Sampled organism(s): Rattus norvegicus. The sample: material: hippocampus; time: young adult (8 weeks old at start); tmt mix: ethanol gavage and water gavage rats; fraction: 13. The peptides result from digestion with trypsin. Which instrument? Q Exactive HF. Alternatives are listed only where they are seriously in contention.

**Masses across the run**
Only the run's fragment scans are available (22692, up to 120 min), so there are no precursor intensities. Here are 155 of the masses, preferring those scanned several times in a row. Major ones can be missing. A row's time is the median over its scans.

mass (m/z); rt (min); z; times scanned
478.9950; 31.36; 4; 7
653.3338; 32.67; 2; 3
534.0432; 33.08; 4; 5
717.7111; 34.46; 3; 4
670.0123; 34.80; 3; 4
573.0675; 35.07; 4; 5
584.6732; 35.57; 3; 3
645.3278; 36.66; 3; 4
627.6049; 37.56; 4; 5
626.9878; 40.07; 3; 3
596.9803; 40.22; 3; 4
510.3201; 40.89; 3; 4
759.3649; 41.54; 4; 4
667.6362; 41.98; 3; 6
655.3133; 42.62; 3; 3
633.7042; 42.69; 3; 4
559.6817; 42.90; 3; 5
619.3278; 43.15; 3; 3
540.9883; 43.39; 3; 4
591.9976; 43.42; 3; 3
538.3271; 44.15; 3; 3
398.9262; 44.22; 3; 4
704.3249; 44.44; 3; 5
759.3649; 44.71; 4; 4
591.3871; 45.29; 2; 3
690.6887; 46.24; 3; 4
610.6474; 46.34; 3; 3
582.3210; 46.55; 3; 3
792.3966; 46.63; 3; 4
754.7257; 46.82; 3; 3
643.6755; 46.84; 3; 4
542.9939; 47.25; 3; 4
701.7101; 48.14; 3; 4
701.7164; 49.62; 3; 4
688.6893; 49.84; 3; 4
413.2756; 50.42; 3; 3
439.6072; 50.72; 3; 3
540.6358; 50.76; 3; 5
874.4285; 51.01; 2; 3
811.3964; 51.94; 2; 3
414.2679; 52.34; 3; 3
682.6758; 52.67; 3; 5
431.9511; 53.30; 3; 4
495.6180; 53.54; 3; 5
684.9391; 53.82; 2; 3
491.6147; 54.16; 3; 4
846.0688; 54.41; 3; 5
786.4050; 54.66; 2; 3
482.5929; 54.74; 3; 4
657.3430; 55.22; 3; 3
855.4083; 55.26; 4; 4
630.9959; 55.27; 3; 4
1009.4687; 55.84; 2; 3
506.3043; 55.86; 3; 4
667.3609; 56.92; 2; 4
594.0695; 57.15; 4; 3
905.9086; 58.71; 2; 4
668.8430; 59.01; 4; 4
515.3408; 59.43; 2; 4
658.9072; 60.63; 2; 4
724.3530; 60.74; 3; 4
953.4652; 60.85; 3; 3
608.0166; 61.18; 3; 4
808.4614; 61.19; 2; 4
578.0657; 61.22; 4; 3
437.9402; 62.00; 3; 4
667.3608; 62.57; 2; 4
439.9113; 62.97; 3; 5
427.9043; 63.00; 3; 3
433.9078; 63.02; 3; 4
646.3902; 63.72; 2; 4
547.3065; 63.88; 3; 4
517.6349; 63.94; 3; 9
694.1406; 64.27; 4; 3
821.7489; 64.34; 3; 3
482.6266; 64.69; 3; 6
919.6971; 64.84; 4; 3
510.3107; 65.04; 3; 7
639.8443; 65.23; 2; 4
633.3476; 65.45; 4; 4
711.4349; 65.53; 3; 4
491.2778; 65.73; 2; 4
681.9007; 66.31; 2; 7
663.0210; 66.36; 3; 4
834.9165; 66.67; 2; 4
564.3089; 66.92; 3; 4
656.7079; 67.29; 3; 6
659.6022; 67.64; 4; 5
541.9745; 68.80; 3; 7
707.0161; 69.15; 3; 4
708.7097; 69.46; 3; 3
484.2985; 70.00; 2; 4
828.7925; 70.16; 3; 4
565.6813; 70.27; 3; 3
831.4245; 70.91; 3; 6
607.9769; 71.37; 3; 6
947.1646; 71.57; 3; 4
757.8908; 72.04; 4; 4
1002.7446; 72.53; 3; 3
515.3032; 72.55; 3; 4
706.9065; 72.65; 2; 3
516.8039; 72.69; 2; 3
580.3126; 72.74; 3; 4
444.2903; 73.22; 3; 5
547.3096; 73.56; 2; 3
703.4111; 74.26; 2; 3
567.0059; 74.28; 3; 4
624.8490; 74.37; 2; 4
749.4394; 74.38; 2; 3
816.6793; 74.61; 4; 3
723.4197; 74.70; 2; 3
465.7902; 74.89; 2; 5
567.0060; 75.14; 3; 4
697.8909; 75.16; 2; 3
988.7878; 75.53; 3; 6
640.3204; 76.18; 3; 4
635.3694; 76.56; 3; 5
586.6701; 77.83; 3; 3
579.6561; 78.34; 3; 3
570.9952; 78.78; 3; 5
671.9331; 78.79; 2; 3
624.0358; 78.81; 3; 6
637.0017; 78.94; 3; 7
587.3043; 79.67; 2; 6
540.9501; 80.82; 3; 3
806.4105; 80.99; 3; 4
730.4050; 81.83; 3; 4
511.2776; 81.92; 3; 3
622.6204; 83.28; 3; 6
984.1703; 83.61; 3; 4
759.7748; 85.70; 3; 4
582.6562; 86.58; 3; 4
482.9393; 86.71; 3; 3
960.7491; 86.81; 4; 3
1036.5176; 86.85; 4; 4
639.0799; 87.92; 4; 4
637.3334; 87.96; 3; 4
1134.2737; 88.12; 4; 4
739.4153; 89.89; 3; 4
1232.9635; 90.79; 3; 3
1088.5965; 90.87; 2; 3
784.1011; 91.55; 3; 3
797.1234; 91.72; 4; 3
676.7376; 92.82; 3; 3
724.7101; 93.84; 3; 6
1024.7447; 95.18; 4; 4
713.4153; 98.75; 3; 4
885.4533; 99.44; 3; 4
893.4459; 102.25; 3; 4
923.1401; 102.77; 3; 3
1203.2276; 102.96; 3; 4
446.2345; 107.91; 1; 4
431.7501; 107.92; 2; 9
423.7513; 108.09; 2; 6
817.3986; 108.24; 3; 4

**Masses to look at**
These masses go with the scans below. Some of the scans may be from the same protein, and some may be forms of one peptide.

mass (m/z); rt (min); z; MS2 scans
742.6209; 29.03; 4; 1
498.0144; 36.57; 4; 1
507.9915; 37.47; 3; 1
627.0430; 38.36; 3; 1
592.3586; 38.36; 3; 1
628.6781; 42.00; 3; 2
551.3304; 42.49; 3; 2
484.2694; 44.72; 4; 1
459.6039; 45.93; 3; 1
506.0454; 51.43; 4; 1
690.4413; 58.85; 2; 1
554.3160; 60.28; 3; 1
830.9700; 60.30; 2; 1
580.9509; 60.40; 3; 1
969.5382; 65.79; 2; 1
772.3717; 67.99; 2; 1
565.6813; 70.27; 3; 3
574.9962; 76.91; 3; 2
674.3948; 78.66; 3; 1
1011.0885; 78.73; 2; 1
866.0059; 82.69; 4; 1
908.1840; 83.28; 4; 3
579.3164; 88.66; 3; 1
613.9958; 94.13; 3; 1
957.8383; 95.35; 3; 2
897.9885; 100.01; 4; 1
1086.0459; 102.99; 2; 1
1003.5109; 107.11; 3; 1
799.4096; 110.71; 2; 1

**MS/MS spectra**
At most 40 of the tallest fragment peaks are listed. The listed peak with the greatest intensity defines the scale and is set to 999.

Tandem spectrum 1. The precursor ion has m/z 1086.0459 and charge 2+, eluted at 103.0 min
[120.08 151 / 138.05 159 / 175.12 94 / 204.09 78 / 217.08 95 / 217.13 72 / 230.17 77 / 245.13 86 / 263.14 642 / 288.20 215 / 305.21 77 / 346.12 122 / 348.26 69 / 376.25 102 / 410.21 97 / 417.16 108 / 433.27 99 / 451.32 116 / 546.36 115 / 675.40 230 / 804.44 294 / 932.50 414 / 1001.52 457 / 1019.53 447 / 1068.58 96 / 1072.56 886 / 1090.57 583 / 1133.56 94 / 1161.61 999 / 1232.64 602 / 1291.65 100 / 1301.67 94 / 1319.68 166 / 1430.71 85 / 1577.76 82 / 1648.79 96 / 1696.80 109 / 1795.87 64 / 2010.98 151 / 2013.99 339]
Best candidate: (+304.21)-QLEEQSAAASEEALFPF
Estimated confidence: high, 99%
Marked peaks:
1161.61,b8
1072.56,b7-H2O
263.14,y2
1232.64,b9
1090.57,b7
1001.52,b6-H2O
1019.53,b6
932.50,b5
804.44,b4
675.40,b3
1319.68,b10
120.08,F immonium
346.12,SEE internal
546.36,b2
417.16,ASEE internal
433.27,b1
410.21,y3
1648.79,b13
217.08,SE internal
1301.67,b10-H2O
245.13,y2-H2O
1430.71,b11-H2O
1577.76,b12
305.21,intact tag

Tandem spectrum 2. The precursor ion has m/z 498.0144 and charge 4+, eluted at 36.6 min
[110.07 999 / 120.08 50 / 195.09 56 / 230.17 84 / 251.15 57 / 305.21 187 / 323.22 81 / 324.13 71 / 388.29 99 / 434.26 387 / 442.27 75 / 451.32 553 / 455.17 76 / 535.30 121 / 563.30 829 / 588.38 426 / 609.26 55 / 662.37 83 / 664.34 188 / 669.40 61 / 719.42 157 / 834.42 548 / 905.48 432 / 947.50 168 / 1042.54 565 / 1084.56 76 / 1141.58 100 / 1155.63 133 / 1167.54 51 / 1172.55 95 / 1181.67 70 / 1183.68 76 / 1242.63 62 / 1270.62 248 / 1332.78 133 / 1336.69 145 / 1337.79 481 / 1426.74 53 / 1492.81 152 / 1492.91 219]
Best candidate: (+304.21)-EEVGDLHGEMHK(+304.21)
Estimated confidence: high, 99%
Marked peaks:
110.07,H immonium
563.30,b2
1042.54,y6
451.32,y1
834.42,b5
905.48,y5
588.38,y2
434.26,b1
1270.62,b9
664.34,y9 2+
305.21,intact tag
947.50,b6
719.42,y3
1155.63,y7
535.30,a2
1141.58,b8
662.37,b3
1084.56,b7
455.17,HGEM internal
324.13,HGE internal
1242.63,a9
251.15,LH internal
195.09,HG internal
1426.74,y10

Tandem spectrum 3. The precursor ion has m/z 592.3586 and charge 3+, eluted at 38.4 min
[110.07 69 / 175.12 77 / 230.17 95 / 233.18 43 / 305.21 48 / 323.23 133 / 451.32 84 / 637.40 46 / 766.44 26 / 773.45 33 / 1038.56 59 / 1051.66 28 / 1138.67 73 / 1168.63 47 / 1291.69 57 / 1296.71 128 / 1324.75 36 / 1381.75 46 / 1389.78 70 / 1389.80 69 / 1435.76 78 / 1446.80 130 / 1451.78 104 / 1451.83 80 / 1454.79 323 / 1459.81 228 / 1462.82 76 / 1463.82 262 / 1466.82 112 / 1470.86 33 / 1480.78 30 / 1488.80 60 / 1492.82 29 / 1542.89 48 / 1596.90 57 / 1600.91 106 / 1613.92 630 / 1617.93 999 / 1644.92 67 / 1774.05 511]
Best candidate: (+304.21)-K(+304.21)GTNEWK(+304.21)
Estimated confidence: medium, 75%
Marked peaks:
451.32,y1
1138.67,b5
1038.56,y6
305.21,intact tag
637.40,y2
1324.75,b6
766.44,y3

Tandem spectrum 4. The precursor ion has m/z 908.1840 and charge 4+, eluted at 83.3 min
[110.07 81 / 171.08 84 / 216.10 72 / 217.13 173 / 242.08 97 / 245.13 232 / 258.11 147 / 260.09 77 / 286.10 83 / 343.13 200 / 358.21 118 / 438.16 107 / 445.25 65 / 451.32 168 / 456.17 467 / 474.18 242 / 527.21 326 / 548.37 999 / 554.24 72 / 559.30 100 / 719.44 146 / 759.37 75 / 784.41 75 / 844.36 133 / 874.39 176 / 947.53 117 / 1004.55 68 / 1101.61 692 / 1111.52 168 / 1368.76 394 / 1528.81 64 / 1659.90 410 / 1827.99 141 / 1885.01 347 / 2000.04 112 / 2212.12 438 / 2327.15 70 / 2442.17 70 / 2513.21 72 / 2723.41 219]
Best candidate: (+42.01)-AGSDTAPFLSQADDPDDGPAPGHPGLPGPMGNPK(+304.21)
Estimated confidence: high, 99%
Marked peaks:
548.37,y2
1101.61,y8
456.17,b5-H2O
2212.12,y20
1659.90,y14
1368.76,y11
1885.01,y17
527.21,b6-H2O
474.18,b5
245.13,PF internal
217.13,PF-CO internal
451.32,y1
258.11,b3
719.44,y4
1827.99,y16
358.21,PFL internal
947.53,y6
2000.04,y18
559.30,PGHPGL internal
242.08,GSD-H2O internal
171.08,b2
110.07,H immonium
260.09,GSD internal
2513.21,y23
554.24,PGPMGN internal
216.10,SQ internal
2442.17,y22
2327.15,y21
1004.55,y7
445.25,PFLS internal

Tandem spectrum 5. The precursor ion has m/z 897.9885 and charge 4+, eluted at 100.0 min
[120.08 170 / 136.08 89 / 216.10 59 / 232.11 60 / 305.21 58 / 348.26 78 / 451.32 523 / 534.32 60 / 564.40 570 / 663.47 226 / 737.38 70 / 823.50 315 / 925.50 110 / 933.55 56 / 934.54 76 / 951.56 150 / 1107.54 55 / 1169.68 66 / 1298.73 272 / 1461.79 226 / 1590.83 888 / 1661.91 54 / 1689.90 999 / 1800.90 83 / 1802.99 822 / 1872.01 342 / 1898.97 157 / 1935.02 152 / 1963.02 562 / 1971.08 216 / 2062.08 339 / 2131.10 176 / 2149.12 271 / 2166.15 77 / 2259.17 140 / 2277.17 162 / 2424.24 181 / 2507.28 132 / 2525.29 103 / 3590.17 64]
Best candidate: (+304.21)-SVMDK(+304.21)EYEVLC(+57.02)VSQFTLQC(+57.02)VLK(+304.21)
Estimated confidence: high, 99%
Marked peaks:
1689.90,b9
1590.83,b8
1802.99,b10
564.40,y2
1963.02,b11
451.32,y1
2062.08,b12
823.50,y4
1298.73,b6
2149.12,b13
663.47,y3
1461.79,b7
2424.24,b15
2131.10,b13-H2O
120.08,F immonium
2277.17,b14
1935.02,a11
951.56,y5
2259.17,b14-H2O
2507.28,b16-H2O
2525.29,b16
136.08,Y immonium
934.54,y5-NH3
737.38,b4
1169.68,b5
216.10,SQ internal
305.21,intact tag
1661.91,a9

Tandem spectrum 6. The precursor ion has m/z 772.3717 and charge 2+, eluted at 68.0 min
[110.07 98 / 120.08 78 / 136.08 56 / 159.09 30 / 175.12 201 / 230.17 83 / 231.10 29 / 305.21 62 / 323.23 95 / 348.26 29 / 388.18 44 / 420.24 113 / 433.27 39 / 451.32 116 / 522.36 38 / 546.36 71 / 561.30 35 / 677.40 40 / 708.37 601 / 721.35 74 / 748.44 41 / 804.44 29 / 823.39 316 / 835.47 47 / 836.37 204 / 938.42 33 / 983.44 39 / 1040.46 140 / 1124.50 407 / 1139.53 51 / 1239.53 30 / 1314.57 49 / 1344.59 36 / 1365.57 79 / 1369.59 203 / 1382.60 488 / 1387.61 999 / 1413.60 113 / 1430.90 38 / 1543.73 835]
Best candidate: (+304.21)-DWDDFGVTER
Estimated confidence: high, 99%
Marked peaks:
1543.73,p
708.37,y6
1124.50,y9
823.39,y7
836.37,b4
175.12,y1
1040.46,b6
420.24,b1
120.08,F immonium
721.35,b3
305.21,intact tag
1139.53,b7
388.18,y3-NH3
983.44,b5
561.30,y5
938.42,y8
159.09,W immonium

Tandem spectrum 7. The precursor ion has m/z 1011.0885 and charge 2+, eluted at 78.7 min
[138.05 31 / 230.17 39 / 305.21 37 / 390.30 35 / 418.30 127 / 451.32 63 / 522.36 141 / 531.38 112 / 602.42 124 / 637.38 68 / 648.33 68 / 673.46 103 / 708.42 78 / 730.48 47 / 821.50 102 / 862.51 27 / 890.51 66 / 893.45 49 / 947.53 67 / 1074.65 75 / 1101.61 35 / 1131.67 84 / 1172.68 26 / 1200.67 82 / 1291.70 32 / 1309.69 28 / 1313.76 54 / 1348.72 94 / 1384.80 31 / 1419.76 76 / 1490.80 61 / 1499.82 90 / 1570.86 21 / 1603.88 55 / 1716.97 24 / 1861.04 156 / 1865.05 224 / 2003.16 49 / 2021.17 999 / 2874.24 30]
Best candidate: (+304.21)-LLAAGC(+57.02)GPGVLADAK(+304.21)
Estimated confidence: high, 99%
Marked peaks:
2021.17,p
522.36,y2
418.30,b1
602.42,b3
531.38,b2
673.46,b4
821.50,y5
1348.72,y11
1499.82,b13
1131.67,y9
1200.67,b10
708.42,y4
1419.76,y12
1074.65,y8
637.38,y3
947.53,b7
890.51,b6
451.32,y1
1490.80,y13
1603.88,y14
1313.76,b11
730.48,b5
305.21,intact tag
390.30,a1
1101.61,b9
1291.70,y10
1384.80,b12
862.51,a6
1172.68,a10
1570.86,b14

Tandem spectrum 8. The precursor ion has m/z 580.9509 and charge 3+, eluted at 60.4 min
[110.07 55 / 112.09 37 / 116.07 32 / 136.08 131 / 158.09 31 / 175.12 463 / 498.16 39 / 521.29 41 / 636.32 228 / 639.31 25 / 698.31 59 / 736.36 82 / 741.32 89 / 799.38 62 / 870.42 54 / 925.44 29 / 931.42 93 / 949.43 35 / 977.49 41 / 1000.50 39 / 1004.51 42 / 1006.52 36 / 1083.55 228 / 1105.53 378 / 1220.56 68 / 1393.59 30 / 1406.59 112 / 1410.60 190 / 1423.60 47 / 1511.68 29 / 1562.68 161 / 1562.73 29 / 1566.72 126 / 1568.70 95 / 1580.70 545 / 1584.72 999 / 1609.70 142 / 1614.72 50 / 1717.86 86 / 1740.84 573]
Best candidate: unidentified

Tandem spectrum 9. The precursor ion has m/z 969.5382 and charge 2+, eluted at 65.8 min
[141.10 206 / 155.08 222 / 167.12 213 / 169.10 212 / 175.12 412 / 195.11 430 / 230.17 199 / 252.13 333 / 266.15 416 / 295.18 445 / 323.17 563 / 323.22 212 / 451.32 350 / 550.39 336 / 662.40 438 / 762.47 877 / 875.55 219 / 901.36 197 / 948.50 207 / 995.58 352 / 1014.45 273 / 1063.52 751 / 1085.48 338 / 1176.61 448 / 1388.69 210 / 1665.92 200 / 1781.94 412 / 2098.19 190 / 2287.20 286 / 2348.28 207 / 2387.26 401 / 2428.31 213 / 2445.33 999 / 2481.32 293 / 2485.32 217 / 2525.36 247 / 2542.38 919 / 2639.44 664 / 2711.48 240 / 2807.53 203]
Best candidate: (+304.21)-QETGIDDIPDVK(+304.21)
Estimated confidence: fairly high, 90%
Marked peaks:
762.47,y4
1063.52,b7
1176.61,b8
451.32,y1
550.39,y2
875.55,y5
1388.69,b10
948.50,b6

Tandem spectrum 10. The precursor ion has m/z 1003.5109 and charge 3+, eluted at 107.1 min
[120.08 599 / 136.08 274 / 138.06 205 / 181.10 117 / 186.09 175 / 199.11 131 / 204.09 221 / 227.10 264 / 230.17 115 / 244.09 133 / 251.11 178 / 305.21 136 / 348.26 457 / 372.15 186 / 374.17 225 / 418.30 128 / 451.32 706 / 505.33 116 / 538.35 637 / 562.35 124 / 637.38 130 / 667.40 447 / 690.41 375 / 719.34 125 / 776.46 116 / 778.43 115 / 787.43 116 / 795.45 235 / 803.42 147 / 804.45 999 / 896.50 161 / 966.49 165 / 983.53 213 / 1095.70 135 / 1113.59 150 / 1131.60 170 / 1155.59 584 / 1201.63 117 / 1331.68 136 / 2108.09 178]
Best candidate: NAADLYFSLLQGFINSVGDSTQESK(+304.21)
Estimated confidence: fairly high, 90%
Marked peaks:
451.32,y1
538.35,y2
120.08,F immonium
1155.59,y8
667.40,y3
136.08,Y immonium
795.45,y4
983.53,y6
372.15,b4
186.09,b2
896.50,y5
305.21,intact tag
778.43,y4-NH3

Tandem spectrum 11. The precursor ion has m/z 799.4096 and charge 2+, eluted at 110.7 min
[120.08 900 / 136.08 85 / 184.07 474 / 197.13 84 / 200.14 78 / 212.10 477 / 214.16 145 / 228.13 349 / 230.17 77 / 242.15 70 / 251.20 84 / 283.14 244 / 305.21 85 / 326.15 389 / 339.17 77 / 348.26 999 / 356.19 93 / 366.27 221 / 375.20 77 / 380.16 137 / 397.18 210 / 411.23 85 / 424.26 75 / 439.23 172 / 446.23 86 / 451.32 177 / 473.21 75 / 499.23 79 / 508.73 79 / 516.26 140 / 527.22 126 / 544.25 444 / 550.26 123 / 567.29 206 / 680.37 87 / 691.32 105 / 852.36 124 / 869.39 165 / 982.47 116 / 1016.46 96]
Best candidate: unassigned

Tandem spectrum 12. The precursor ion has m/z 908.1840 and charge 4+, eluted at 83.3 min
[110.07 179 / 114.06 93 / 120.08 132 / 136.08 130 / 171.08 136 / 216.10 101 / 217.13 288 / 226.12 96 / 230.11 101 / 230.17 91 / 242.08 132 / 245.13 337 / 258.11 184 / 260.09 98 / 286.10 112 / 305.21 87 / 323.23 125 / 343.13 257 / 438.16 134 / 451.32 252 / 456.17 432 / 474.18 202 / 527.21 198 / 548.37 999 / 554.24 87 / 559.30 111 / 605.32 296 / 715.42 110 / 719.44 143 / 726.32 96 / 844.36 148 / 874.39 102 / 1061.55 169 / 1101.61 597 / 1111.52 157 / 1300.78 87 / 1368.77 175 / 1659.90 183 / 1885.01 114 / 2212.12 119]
The same precursor as scan 4 and at about the same time. Recurring here: that scan's y1, y2, y4, y8, y11, y14, y17 and y20.
Best candidate: (+42.01)-AGSDTAPFLSQADDPDDGPAPGHPGLPGPMGNPK(+304.21)
Estimated confidence: fairly high, 90%
Marked peaks:
548.37,y2
1101.61,y8
456.17,b5-H2O
245.13,PF internal
217.13,PF-CO internal
451.32,y1
474.18,b5
527.21,b6-H2O
258.11,b3
1659.90,y14
110.07,H immonium
1368.77,y11
719.44,y4
171.08,b2
242.08,GSD-H2O internal
120.08,F immonium
2212.12,y20
1885.01,y17
559.30,PGHPGL internal
216.10,SQ internal
230.11,a3
260.09,GSD internal
226.12,GPA internal
114.06,b1
554.24,PGPMGN internal
305.21,intact tag

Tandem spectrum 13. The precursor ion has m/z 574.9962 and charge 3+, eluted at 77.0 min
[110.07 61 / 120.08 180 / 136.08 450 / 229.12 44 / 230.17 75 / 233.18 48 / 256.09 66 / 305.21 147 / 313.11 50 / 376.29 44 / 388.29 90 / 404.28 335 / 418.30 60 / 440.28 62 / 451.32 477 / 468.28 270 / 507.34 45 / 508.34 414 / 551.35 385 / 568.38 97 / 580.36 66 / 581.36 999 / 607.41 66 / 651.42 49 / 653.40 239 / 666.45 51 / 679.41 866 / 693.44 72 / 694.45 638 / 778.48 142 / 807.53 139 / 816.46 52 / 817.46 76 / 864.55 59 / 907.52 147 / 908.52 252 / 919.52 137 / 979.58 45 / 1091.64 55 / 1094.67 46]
Best candidate: (+304.21)-VFQVEYAMK(+304.21)
Estimated confidence: high, 99%
Marked peaks:
679.41,b3
451.32,y1
136.08,Y immonium
551.35,b2
404.28,b1
653.40,y3
120.08,F immonium
907.52,b5
305.21,intact tag
778.48,b4
816.46,y4
651.42,a3
376.29,a1
229.12,VE internal

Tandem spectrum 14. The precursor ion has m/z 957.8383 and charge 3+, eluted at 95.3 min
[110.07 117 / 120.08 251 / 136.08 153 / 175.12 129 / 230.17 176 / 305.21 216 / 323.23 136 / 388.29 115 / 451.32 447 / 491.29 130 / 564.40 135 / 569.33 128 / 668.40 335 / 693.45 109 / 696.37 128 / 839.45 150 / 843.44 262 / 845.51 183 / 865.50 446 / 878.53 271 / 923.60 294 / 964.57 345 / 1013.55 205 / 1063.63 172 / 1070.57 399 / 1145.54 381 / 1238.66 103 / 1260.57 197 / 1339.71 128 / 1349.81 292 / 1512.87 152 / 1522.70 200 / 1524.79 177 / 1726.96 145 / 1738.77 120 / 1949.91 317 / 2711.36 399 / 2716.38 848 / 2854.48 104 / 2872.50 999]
Best candidate: (+304.21)-WK(+304.21)PITDYVDQQFEQYFR
Estimated confidence: high, 99%
Marked peaks:
1145.54,y8
923.60,b2
1349.81,b6
120.08,F immonium
305.21,intact tag
1522.70,y11
1260.57,y9
136.08,Y immonium
1512.87,b7
1726.96,b9
491.29,b1
175.12,y1
1738.77,y13

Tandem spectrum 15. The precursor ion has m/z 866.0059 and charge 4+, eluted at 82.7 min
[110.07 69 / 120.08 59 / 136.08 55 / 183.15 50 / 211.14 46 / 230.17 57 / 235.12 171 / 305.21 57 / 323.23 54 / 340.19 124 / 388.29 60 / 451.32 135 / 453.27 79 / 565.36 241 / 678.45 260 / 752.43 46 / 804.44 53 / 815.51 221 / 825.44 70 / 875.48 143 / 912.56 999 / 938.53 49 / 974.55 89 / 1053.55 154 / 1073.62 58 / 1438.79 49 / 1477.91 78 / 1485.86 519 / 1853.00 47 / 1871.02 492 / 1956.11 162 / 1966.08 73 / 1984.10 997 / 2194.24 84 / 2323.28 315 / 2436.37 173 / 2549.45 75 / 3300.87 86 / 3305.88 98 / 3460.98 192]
Best candidate: (+304.21)-QGSFTIDK(+304.21)PSSNIPIELIPHINK(+304.21)
Estimated confidence: high, 99%
Marked peaks:
912.56,y5
1984.10,b13
1485.86,b8
1871.02,b12
2323.28,b16
678.45,y3
565.36,y2
815.51,y4
3460.98,p
2436.37,b17
235.12,PH internal
1956.11,a13
1053.55,b7
451.32,y1
340.19,PIE internal
2194.24,b15
453.27,IPIE internal
1477.91,y10
2549.45,b18
1966.08,b13-H2O
825.44,b5
110.07,H immonium
120.08,F immonium
305.21,intact tag
183.15,IP-CO internal
938.53,b6
1853.00,b12-H2O
211.14,IP internal

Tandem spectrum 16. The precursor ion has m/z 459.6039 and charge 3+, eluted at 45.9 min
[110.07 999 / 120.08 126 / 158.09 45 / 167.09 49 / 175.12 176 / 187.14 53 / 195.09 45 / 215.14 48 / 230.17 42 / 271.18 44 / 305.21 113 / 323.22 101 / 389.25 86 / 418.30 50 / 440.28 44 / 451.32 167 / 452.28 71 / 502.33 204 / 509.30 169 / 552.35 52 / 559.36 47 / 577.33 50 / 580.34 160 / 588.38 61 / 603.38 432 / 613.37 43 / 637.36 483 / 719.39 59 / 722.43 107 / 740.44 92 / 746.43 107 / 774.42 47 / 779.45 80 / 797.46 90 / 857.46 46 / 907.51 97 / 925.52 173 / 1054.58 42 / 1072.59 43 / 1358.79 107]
Best candidate: (+304.21)-FGAGHTLTLR
Estimated confidence: high, 99%
Marked peaks:
110.07,H immonium
637.36,b4
603.38,y5
502.33,y4
175.12,y1
925.52,y9
509.30,b2
580.34,b3
120.08,F immonium
305.21,intact tag
746.43,a5
722.43,y6-H2O
907.51,y9-H2O
740.44,y6
797.46,y7
389.25,y3
779.45,y7-H2O
452.28,b1
187.14,TL-CO internal
552.35,a3
167.09,GH-CO internal
215.14,TL internal
774.42,b5
857.46,b6-H2O
158.09,y1-NH3
195.09,GH internal
271.18,y2-NH3

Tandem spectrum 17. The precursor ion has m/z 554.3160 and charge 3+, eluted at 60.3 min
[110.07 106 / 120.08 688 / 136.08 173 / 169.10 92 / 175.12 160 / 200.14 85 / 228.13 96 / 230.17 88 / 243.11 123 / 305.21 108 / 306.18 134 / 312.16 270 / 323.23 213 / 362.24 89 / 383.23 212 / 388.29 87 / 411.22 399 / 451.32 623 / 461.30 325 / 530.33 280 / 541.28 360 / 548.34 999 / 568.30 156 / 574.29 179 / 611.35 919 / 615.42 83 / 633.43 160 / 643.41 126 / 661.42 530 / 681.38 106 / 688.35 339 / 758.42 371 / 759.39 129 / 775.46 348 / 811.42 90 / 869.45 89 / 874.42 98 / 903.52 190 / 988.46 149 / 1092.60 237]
Best candidate: (+304.21)-GVSINQFC(+57.02)K(+304.21)
Estimated confidence: high, 99%
Marked peaks:
548.34,b3
611.35,y2
120.08,F immonium
451.32,y1
661.42,b4
758.42,y3
775.46,b5
461.30,b2
530.33,b3-H2O
903.52,b6
633.43,a4
306.18,y2 2+
643.41,b4-H2O
243.11,NQ internal
305.21,intact tag
228.13,IN internal
869.45,y4-NH3
362.24,b1
200.14,IN-CO internal

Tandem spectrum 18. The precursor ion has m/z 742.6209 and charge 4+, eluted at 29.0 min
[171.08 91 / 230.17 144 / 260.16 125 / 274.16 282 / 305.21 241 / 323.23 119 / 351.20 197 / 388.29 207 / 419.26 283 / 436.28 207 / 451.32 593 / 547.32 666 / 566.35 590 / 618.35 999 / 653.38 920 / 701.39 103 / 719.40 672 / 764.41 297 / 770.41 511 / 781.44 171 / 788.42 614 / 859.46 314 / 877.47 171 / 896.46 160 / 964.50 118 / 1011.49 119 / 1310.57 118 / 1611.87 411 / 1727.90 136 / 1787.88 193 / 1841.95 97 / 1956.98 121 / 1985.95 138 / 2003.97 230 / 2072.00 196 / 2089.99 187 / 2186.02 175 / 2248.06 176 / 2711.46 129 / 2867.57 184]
Best candidate: (+304.21)-NQATSASSEK(+304.21)DNDDDQSDK(+304.21)
Estimated confidence: high, 99%
Marked peaks:
618.35,b3
653.38,y3
719.40,b4
547.32,b2
788.42,b5-H2O
451.32,y1
566.35,y2
859.46,b6-H2O
764.41,y4-NH3
419.26,b1
305.21,intact tag
2003.97,y12
2072.00,b14
1787.88,y10
781.44,y4
877.47,b6
896.46,y5
1985.95,y12-H2O
1727.90,b11
1956.98,b13
1011.49,y6
964.50,b7
701.39,b4-H2O
1841.95,b12

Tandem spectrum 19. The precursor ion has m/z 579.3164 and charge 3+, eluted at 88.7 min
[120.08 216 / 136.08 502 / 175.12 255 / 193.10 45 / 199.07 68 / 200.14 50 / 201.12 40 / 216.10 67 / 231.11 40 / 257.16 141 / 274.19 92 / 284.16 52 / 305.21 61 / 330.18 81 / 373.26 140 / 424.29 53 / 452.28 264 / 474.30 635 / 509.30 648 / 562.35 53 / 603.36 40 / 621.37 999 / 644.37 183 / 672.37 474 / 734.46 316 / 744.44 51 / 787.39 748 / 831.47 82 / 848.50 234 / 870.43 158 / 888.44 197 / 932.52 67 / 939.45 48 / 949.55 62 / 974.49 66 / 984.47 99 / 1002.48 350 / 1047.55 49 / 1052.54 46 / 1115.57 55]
Best candidate: (+304.21)-FGYDTNLFTVVR
Estimated confidence: high, 99%
Marked peaks:
621.37,y5
787.39,b4
509.30,b2
474.30,y4
136.08,Y immonium
672.37,b3
1002.48,b6
734.46,y6
452.28,b1
175.12,y1
848.50,y7
120.08,F immonium
888.44,b5
644.37,a3
870.43,b5-H2O
257.16,y2-NH3
373.26,y3
984.47,b6-H2O
274.19,y2
831.47,y7-NH3
216.10,TN internal
932.52,y8-NH3
974.49,a6
949.55,y8
305.21,intact tag
1115.57,b7
424.29,a1
1047.55,y9-NH3
603.36,y5-H2O
201.12,TV internal

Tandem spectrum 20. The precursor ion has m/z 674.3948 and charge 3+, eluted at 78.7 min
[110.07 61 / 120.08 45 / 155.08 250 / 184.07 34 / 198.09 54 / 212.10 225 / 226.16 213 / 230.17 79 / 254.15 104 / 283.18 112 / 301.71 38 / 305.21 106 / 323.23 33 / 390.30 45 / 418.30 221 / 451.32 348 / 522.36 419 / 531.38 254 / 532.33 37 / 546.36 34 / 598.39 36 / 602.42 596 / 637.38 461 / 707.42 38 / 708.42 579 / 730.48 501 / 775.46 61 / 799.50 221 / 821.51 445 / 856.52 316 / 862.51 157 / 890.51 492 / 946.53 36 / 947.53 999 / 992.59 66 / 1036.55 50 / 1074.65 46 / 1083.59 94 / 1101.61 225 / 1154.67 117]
Same neutral mass as scan 7, at another charge and at about the same time. Shared peaks include scan 7's b7, b9, y1, y2, y3, y4, y5 and y8.
Best candidate: (+304.21)-LLAAGC(+57.02)GPGVLADAK(+304.21)
Estimated confidence: high, 99%
Marked peaks:
947.53,b7
602.42,b3
708.42,y4
730.48,b5
890.51,b6
637.38,y3
821.51,y5
522.36,y2
451.32,y1
531.38,b2
155.08,GP internal
212.10,GPG internal
1101.61,b9
418.30,b1
862.51,a6
305.21,intact tag
254.15,PGV internal
1083.59,b9-H2O
1074.65,y8
390.30,a1

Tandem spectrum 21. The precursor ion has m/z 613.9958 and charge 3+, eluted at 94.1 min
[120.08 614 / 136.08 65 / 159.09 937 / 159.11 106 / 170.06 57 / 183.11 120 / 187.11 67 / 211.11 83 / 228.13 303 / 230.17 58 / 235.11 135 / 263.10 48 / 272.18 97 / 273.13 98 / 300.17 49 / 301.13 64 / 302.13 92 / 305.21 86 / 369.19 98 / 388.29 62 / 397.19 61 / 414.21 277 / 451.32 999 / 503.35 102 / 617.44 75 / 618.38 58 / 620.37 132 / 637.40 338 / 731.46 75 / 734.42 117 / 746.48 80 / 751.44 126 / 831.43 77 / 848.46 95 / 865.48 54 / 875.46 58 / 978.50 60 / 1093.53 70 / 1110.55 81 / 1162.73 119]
Best candidate: LNWLSVDFNNWK(+304.21)
Estimated confidence: high, 99%
Marked peaks:
451.32,y1
159.09,W immonium
120.08,F immonium
637.40,y2
228.13,b2
414.21,b3
235.11,DF-CO internal
620.37,y2-NH3
751.44,y3
734.42,y3-NH3
159.11,SV-CO internal
273.13,NW-CO internal
272.18,WL-CO internal
848.46,y4-NH3
302.13,SVD internal
305.21,intact tag
211.11,b2-NH3
1110.55,y6-NH3
187.11,SV internal
301.13,NW internal
397.19,b3-NH3
865.48,y4
300.17,WL internal
263.10,DF internal

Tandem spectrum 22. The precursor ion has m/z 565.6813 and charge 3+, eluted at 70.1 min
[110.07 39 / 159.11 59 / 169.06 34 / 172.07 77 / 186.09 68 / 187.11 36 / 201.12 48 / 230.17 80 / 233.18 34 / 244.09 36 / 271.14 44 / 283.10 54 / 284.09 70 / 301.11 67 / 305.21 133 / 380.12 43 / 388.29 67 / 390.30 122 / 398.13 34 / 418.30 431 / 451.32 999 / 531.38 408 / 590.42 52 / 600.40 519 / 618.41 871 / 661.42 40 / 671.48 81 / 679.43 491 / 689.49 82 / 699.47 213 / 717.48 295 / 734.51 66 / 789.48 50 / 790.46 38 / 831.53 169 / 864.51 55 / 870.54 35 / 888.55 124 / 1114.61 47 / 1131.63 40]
Best candidate: (+304.21)-ILSVNGQDLK(+304.21)
Estimated confidence: high, 99%
Marked peaks:
451.32,y1
618.41,b3
600.40,b3-H2O
679.43,y3
418.30,b1
531.38,b2
717.48,b4
699.47,b4-H2O
831.53,b5
305.21,intact tag
888.55,b6
390.30,a1
689.49,a4
172.07,NG internal
186.09,GQ internal
301.11,GQD internal
159.11,SV-CO internal
864.51,y5
590.42,a3
789.48,y4-H2O
201.12,LS internal
1114.61,b8-NH3
271.14,VNG internal
1131.63,b8
661.42,y3-H2O
790.46,y4-NH3
244.09,QD internal
187.11,SV internal
870.54,b6-H2O

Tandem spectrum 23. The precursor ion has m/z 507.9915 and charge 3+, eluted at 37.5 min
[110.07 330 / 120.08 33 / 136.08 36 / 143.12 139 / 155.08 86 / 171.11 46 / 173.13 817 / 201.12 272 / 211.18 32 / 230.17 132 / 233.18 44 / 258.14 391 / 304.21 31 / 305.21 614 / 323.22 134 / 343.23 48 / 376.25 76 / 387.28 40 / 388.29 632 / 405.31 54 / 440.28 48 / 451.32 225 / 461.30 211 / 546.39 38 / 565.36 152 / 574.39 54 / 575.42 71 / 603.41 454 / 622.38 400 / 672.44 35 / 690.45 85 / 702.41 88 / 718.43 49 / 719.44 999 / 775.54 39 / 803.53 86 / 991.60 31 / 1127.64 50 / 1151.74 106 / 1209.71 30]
Best candidate: SLGLK(+304.21)PGNK(+304.21)
Estimated confidence: high, 99%
Marked peaks:
719.44,y4
173.13,a2
305.21,intact tag
603.41,GLK(+304.21) internal
622.38,y3
258.14,b3
201.12,b2
451.32,y1
565.36,y2
143.12,LG-CO internal
1151.74,y5
702.41,y4-NH3
803.53,b5
155.08,PG internal
171.11,LG internal
775.54,a5
546.39,LK(+304.21) internal

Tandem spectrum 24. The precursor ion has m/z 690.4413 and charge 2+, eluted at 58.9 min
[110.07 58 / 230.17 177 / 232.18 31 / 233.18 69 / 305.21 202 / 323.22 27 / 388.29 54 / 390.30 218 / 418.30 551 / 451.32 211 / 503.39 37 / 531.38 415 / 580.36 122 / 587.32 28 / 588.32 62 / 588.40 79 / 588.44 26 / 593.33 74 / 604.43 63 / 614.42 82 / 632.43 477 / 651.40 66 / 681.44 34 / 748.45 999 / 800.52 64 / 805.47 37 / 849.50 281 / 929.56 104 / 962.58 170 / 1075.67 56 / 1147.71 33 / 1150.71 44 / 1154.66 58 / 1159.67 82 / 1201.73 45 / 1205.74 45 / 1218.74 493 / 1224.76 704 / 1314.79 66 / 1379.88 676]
Best candidate: (+304.21)-LLTPAEK(+304.21)
Estimated confidence: high, 99%
Marked peaks:
748.45,y4
1379.88,p
418.30,b1
632.43,b3
531.38,b2
849.50,y5
390.30,a1
451.32,y1
305.21,intact tag
962.58,y6
580.36,y2
929.56,b6
614.42,b3-H2O
651.40,y3
800.52,b5
604.43,a3
503.39,a2
681.44,p-H2O 2+

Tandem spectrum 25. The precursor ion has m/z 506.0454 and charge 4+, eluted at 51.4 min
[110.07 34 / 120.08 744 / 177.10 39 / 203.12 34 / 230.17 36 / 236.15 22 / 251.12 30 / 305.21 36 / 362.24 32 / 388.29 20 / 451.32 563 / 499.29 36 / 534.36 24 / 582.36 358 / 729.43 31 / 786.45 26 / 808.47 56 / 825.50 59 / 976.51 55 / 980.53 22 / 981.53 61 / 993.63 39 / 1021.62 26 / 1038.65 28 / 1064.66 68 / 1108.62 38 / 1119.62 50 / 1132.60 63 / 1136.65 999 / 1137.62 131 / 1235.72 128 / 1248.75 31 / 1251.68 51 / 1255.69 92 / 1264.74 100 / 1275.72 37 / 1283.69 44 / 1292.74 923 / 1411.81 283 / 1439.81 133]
Best candidate: (+304.21)-GHGLRPVDVGFMK(+304.21)
Estimated confidence: high, 99%
Marked peaks:
1136.65,b8
1292.74,b10
120.08,F immonium
451.32,y1
582.36,y2
1411.81,a11
1439.81,b11
1235.72,b9
1264.74,a10
825.50,b5
808.47,b5-NH3
1119.62,b8-NH3
993.63,a7
1275.72,b10-NH3
305.21,intact tag
499.29,b2
110.07,H immonium
362.24,b1
729.43,y3
1021.62,b7
786.45,y4

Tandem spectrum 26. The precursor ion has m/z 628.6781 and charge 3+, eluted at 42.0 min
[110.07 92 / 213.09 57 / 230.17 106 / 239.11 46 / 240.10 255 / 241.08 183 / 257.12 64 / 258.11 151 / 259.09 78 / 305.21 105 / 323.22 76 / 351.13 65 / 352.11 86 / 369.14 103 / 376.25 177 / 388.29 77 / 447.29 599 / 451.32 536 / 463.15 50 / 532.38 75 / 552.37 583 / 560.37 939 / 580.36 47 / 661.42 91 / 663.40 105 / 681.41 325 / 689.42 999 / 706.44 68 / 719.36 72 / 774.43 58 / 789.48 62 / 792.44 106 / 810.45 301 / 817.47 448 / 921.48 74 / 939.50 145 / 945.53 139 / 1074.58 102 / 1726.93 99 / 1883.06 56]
Best candidate: (+304.21)-AALEQQEEETK(+304.21)
Estimated confidence: high, 99%
Marked peaks:
689.42,b4
560.37,b3
447.29,b2
552.37,y2
451.32,y1
817.47,b5
681.41,y3
810.45,y4
240.10,EQ-H2O internal
241.08,EE-H2O internal
376.25,b1
258.11,EQ internal
939.50,y5
945.53,b6
792.44,y4-H2O
305.21,intact tag
663.40,y3-H2O
1074.58,b7
661.42,a4
259.09,EE internal
532.38,a3
921.48,y5-H2O
257.12,QQ internal
789.48,a5

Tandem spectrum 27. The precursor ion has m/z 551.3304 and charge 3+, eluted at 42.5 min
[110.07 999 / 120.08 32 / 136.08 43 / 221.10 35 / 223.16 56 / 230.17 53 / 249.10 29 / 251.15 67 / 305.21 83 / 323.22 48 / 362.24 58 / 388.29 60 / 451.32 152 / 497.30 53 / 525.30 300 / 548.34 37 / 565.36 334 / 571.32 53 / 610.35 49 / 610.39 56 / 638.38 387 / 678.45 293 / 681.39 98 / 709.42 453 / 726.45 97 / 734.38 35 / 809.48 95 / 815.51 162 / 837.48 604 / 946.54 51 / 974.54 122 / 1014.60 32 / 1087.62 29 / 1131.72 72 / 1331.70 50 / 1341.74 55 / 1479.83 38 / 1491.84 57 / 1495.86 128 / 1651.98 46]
Best candidate: (+304.21)-GYIAQHLNK(+304.21)
Estimated confidence: high, 99%
Marked peaks:
110.07,H immonium
837.48,b5
709.42,b4
638.38,b3
565.36,y2
525.30,b2
678.45,y3
815.51,y4
451.32,y1
974.54,b6
809.48,a5
305.21,intact tag
251.15,HL internal
362.24,b1
223.16,HL-CO internal
610.39,a3
497.30,a2
946.54,a6
1651.98,p
136.08,Y immonium
548.34,y2-NH3
1014.60,y6
1087.62,b7

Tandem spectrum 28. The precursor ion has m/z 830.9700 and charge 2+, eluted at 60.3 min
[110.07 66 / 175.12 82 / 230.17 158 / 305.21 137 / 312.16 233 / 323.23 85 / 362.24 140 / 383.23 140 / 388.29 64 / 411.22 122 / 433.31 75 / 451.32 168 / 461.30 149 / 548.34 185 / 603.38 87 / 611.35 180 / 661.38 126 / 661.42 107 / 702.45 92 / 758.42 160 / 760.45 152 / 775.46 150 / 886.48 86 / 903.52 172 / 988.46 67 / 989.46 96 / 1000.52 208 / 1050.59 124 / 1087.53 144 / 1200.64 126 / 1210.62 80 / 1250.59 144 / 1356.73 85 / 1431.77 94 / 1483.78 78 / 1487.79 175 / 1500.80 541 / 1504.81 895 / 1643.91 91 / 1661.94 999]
The same neutral mass as scan 17, at another charge and at about the same time. Shared peaks include that scan's b2, b3, b4, b5, b6, y1, y2 and y3.
Best candidate: (+304.21)-GVSINQFC(+57.02)K(+304.21)
Estimated confidence: high, 99%
Marked peaks:
1000.52,y5
548.34,b3
611.35,y2
903.52,b6
451.32,y1
758.42,y3
775.46,b5
461.30,b2
362.24,b1
305.21,intact tag
1200.64,y7
1050.59,b7
661.42,b4
886.48,y4
1210.62,b8
433.31,a2

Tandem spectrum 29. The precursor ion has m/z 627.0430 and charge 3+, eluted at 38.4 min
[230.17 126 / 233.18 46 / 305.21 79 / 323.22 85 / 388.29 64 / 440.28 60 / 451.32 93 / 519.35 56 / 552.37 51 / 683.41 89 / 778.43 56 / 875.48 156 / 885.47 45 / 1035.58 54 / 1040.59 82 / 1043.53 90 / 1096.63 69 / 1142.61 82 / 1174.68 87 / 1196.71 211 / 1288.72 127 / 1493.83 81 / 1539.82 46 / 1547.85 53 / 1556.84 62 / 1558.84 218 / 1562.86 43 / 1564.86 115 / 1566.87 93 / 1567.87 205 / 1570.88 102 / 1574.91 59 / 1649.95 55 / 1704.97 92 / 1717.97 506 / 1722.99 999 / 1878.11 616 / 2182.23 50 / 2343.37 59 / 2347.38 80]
Best candidate: (+304.21)-K(+304.21)VGTSDMTK(+304.21)
Estimated confidence: fairly high, 90%
Marked peaks:
1196.71,b6
451.32,y1
1043.53,y7
683.41,y3
1142.61,y8
305.21,intact tag
552.37,y2
885.47,y5

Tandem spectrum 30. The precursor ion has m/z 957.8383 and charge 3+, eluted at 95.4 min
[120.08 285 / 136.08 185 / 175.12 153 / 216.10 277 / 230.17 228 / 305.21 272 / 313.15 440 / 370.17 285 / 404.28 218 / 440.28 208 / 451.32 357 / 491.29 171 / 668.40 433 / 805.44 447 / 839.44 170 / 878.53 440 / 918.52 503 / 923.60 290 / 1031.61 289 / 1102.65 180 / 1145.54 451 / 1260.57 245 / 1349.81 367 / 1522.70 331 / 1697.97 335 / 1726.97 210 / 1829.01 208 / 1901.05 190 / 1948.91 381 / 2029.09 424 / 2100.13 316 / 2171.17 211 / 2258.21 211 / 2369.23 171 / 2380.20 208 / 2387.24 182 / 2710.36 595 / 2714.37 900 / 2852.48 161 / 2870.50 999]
The same precursor as scan 14 and at about the same time. The peaks in common include that scan's b1, b2, b6, b9, y1, y8, y9 and y11.
Best candidate: (+304.21)-WK(+304.21)PITDYVDQQFEQYFR
Estimated confidence: fairly high, 90%
Marked peaks:
1145.54,y8
1948.91,y15
1349.81,b6
1522.70,y11
923.60,b2
120.08,F immonium
305.21,intact tag
1260.57,y9
1726.97,b9
136.08,Y immonium
2387.24,b14
491.29,b1
2369.23,b14-H2O
175.12,y1

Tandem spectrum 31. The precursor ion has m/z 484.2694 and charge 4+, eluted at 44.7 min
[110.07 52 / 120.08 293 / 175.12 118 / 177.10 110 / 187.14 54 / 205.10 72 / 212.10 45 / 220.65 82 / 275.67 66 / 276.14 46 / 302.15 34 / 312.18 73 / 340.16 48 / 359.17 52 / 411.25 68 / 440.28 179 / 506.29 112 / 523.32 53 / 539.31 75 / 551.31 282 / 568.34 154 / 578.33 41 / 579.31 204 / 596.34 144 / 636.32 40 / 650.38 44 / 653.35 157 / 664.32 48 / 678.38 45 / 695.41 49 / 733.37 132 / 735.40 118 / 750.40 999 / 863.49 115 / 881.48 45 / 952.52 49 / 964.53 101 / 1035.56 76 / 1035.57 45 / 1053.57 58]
Best candidate: (+304.21)-QYVGFATLPNQVHR
Estimated confidence: high, 99%
Marked peaks:
750.40,y6
120.08,F immonium
579.31,b2-NH3
653.35,y5
568.34,a2
596.34,b2
733.37,y6-NH3
735.40,b4-NH3
175.12,y1
863.49,y7
177.10,GF-CO internal
964.53,y8
539.31,y4
312.18,y2
205.10,GF internal
411.25,y3
1053.57,b7-H2O
110.07,H immonium
952.52,b6-H2O
695.41,b3
340.16,PNQ internal
276.14,GFA internal
1035.57,y9
212.10,PN internal
678.38,b3-NH3
881.48,b5-H2O
578.33,b2-H2O
636.32,y5-NH3

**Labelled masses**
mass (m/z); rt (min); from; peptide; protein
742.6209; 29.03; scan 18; (+304.21)-NQATSASSEK(+304.21)DNDDDQSDK(+304.21); Cep170
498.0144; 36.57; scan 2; (+304.21)-EEVGDLHGEMHK(+304.21); Cep170
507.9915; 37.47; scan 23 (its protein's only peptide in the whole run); SLGLK(+304.21)PGNK(+304.21); Eef1e1 (rests on one peptide)
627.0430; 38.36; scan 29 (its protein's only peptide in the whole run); (+304.21)-K(+304.21)VGTSDMTK(+304.21); Igf2r (rests on one peptide)
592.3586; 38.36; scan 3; (+304.21)-K(+304.21)GTNEWK(+304.21) (uncertain); Cox4i1, if the peptide is right
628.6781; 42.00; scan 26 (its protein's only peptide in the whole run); (+304.21)-AALEQQEEETK(+304.21); Kank4 (rests on one peptide)
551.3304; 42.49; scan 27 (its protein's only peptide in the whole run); (+304.21)-GYIAQHLNK(+304.21); Ndufaf5 (rests on one peptide)
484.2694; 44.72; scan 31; (+304.21)-QYVGFATLPNQVHR; Septin5
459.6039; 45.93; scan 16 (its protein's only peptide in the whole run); (+304.21)-FGAGHTLTLR; Abca7 (rests on one peptide)
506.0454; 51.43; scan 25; (+304.21)-GHGLRPVDVGFMK(+304.21); Septin5
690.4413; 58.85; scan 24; (+304.21)-LLTPAEK(+304.21); Brox
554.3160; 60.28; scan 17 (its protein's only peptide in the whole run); (+304.21)-GVSINQFC(+57.02)K(+304.21); Mrpl11 (rests on one peptide)
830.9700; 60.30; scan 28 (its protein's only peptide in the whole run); (+304.21)-GVSINQFC(+57.02)K(+304.21); Mrpl11 (rests on one peptide)
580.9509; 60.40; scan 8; unlabelled; -
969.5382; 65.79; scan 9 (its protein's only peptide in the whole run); (+304.21)-QETGIDDIPDVK(+304.21); Lrrc8c (rests on one peptide)
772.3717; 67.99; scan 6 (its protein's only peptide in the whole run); (+304.21)-DWDDFGVTER; Tmem132e (rests on one peptide)
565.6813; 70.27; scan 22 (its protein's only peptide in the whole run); (+304.21)-ILSVNGQDLK(+304.21); Synj2bp (rests on one peptide)
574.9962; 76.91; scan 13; (+304.21)-VFQVEYAMK(+304.21); Psma3
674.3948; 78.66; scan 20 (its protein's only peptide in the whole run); (+304.21)-LLAAGC(+57.02)GPGVLADAK(+304.21); Phaf1 (rests on one peptide)
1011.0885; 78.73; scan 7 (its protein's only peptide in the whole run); (+304.21)-LLAAGC(+57.02)GPGVLADAK(+304.21); Phaf1 (rests on one peptide)
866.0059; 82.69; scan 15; (+304.21)-QGSFTIDK(+304.21)PSSNIPIELIPHINK(+304.21); Cep170
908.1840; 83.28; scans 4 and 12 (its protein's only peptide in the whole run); (+42.01)-AGSDTAPFLSQADDPDDGPAPGHPGLPGPMGNPK(+304.21); Spns1 (rests on one peptide)
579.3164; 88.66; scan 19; (+304.21)-FGYDTNLFTVVR; Cep170
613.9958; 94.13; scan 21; LNWLSVDFNNWK(+304.21); Ptges3
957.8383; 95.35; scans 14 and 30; (+304.21)-WK(+304.21)PITDYVDQQFEQYFR; Septin5
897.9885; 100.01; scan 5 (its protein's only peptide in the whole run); (+304.21)-SVMDK(+304.21)EYEVLC(+57.02)VSQFTLQC(+57.02)VLK(+304.21); Dtd1 (rests on one peptide)
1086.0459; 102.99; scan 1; (+304.21)-QLEEQSAAASEEALFPF; Cep170
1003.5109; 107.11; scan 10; NAADLYFSLLQGFINSVGDSTQESK(+304.21); Brox
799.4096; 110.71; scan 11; unlabelled; -

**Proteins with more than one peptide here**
- Scans 1, 2, 15, 18 and 19: 5 peptides of Centrosomal protein 170 (Cep170, A0A0G2K315). These scans cover residues 89-100, 217-233, 540-558, 889-911 and 1404-1415 of its 1650 residues.
- Scans 10 and 24: 2 peptides of BRO1 domain-containing protein BROX (Brox, Q4V8K5). These scans cover residues 59-83 and 165-171 of its 411 residues.
- Scans 14, 25, 30 and 31: 3 peptides of Septin-5 (Septin5, Q9JJM9). These scans cover residues 23-36, 122-138 and 164-176 of its 369 residues.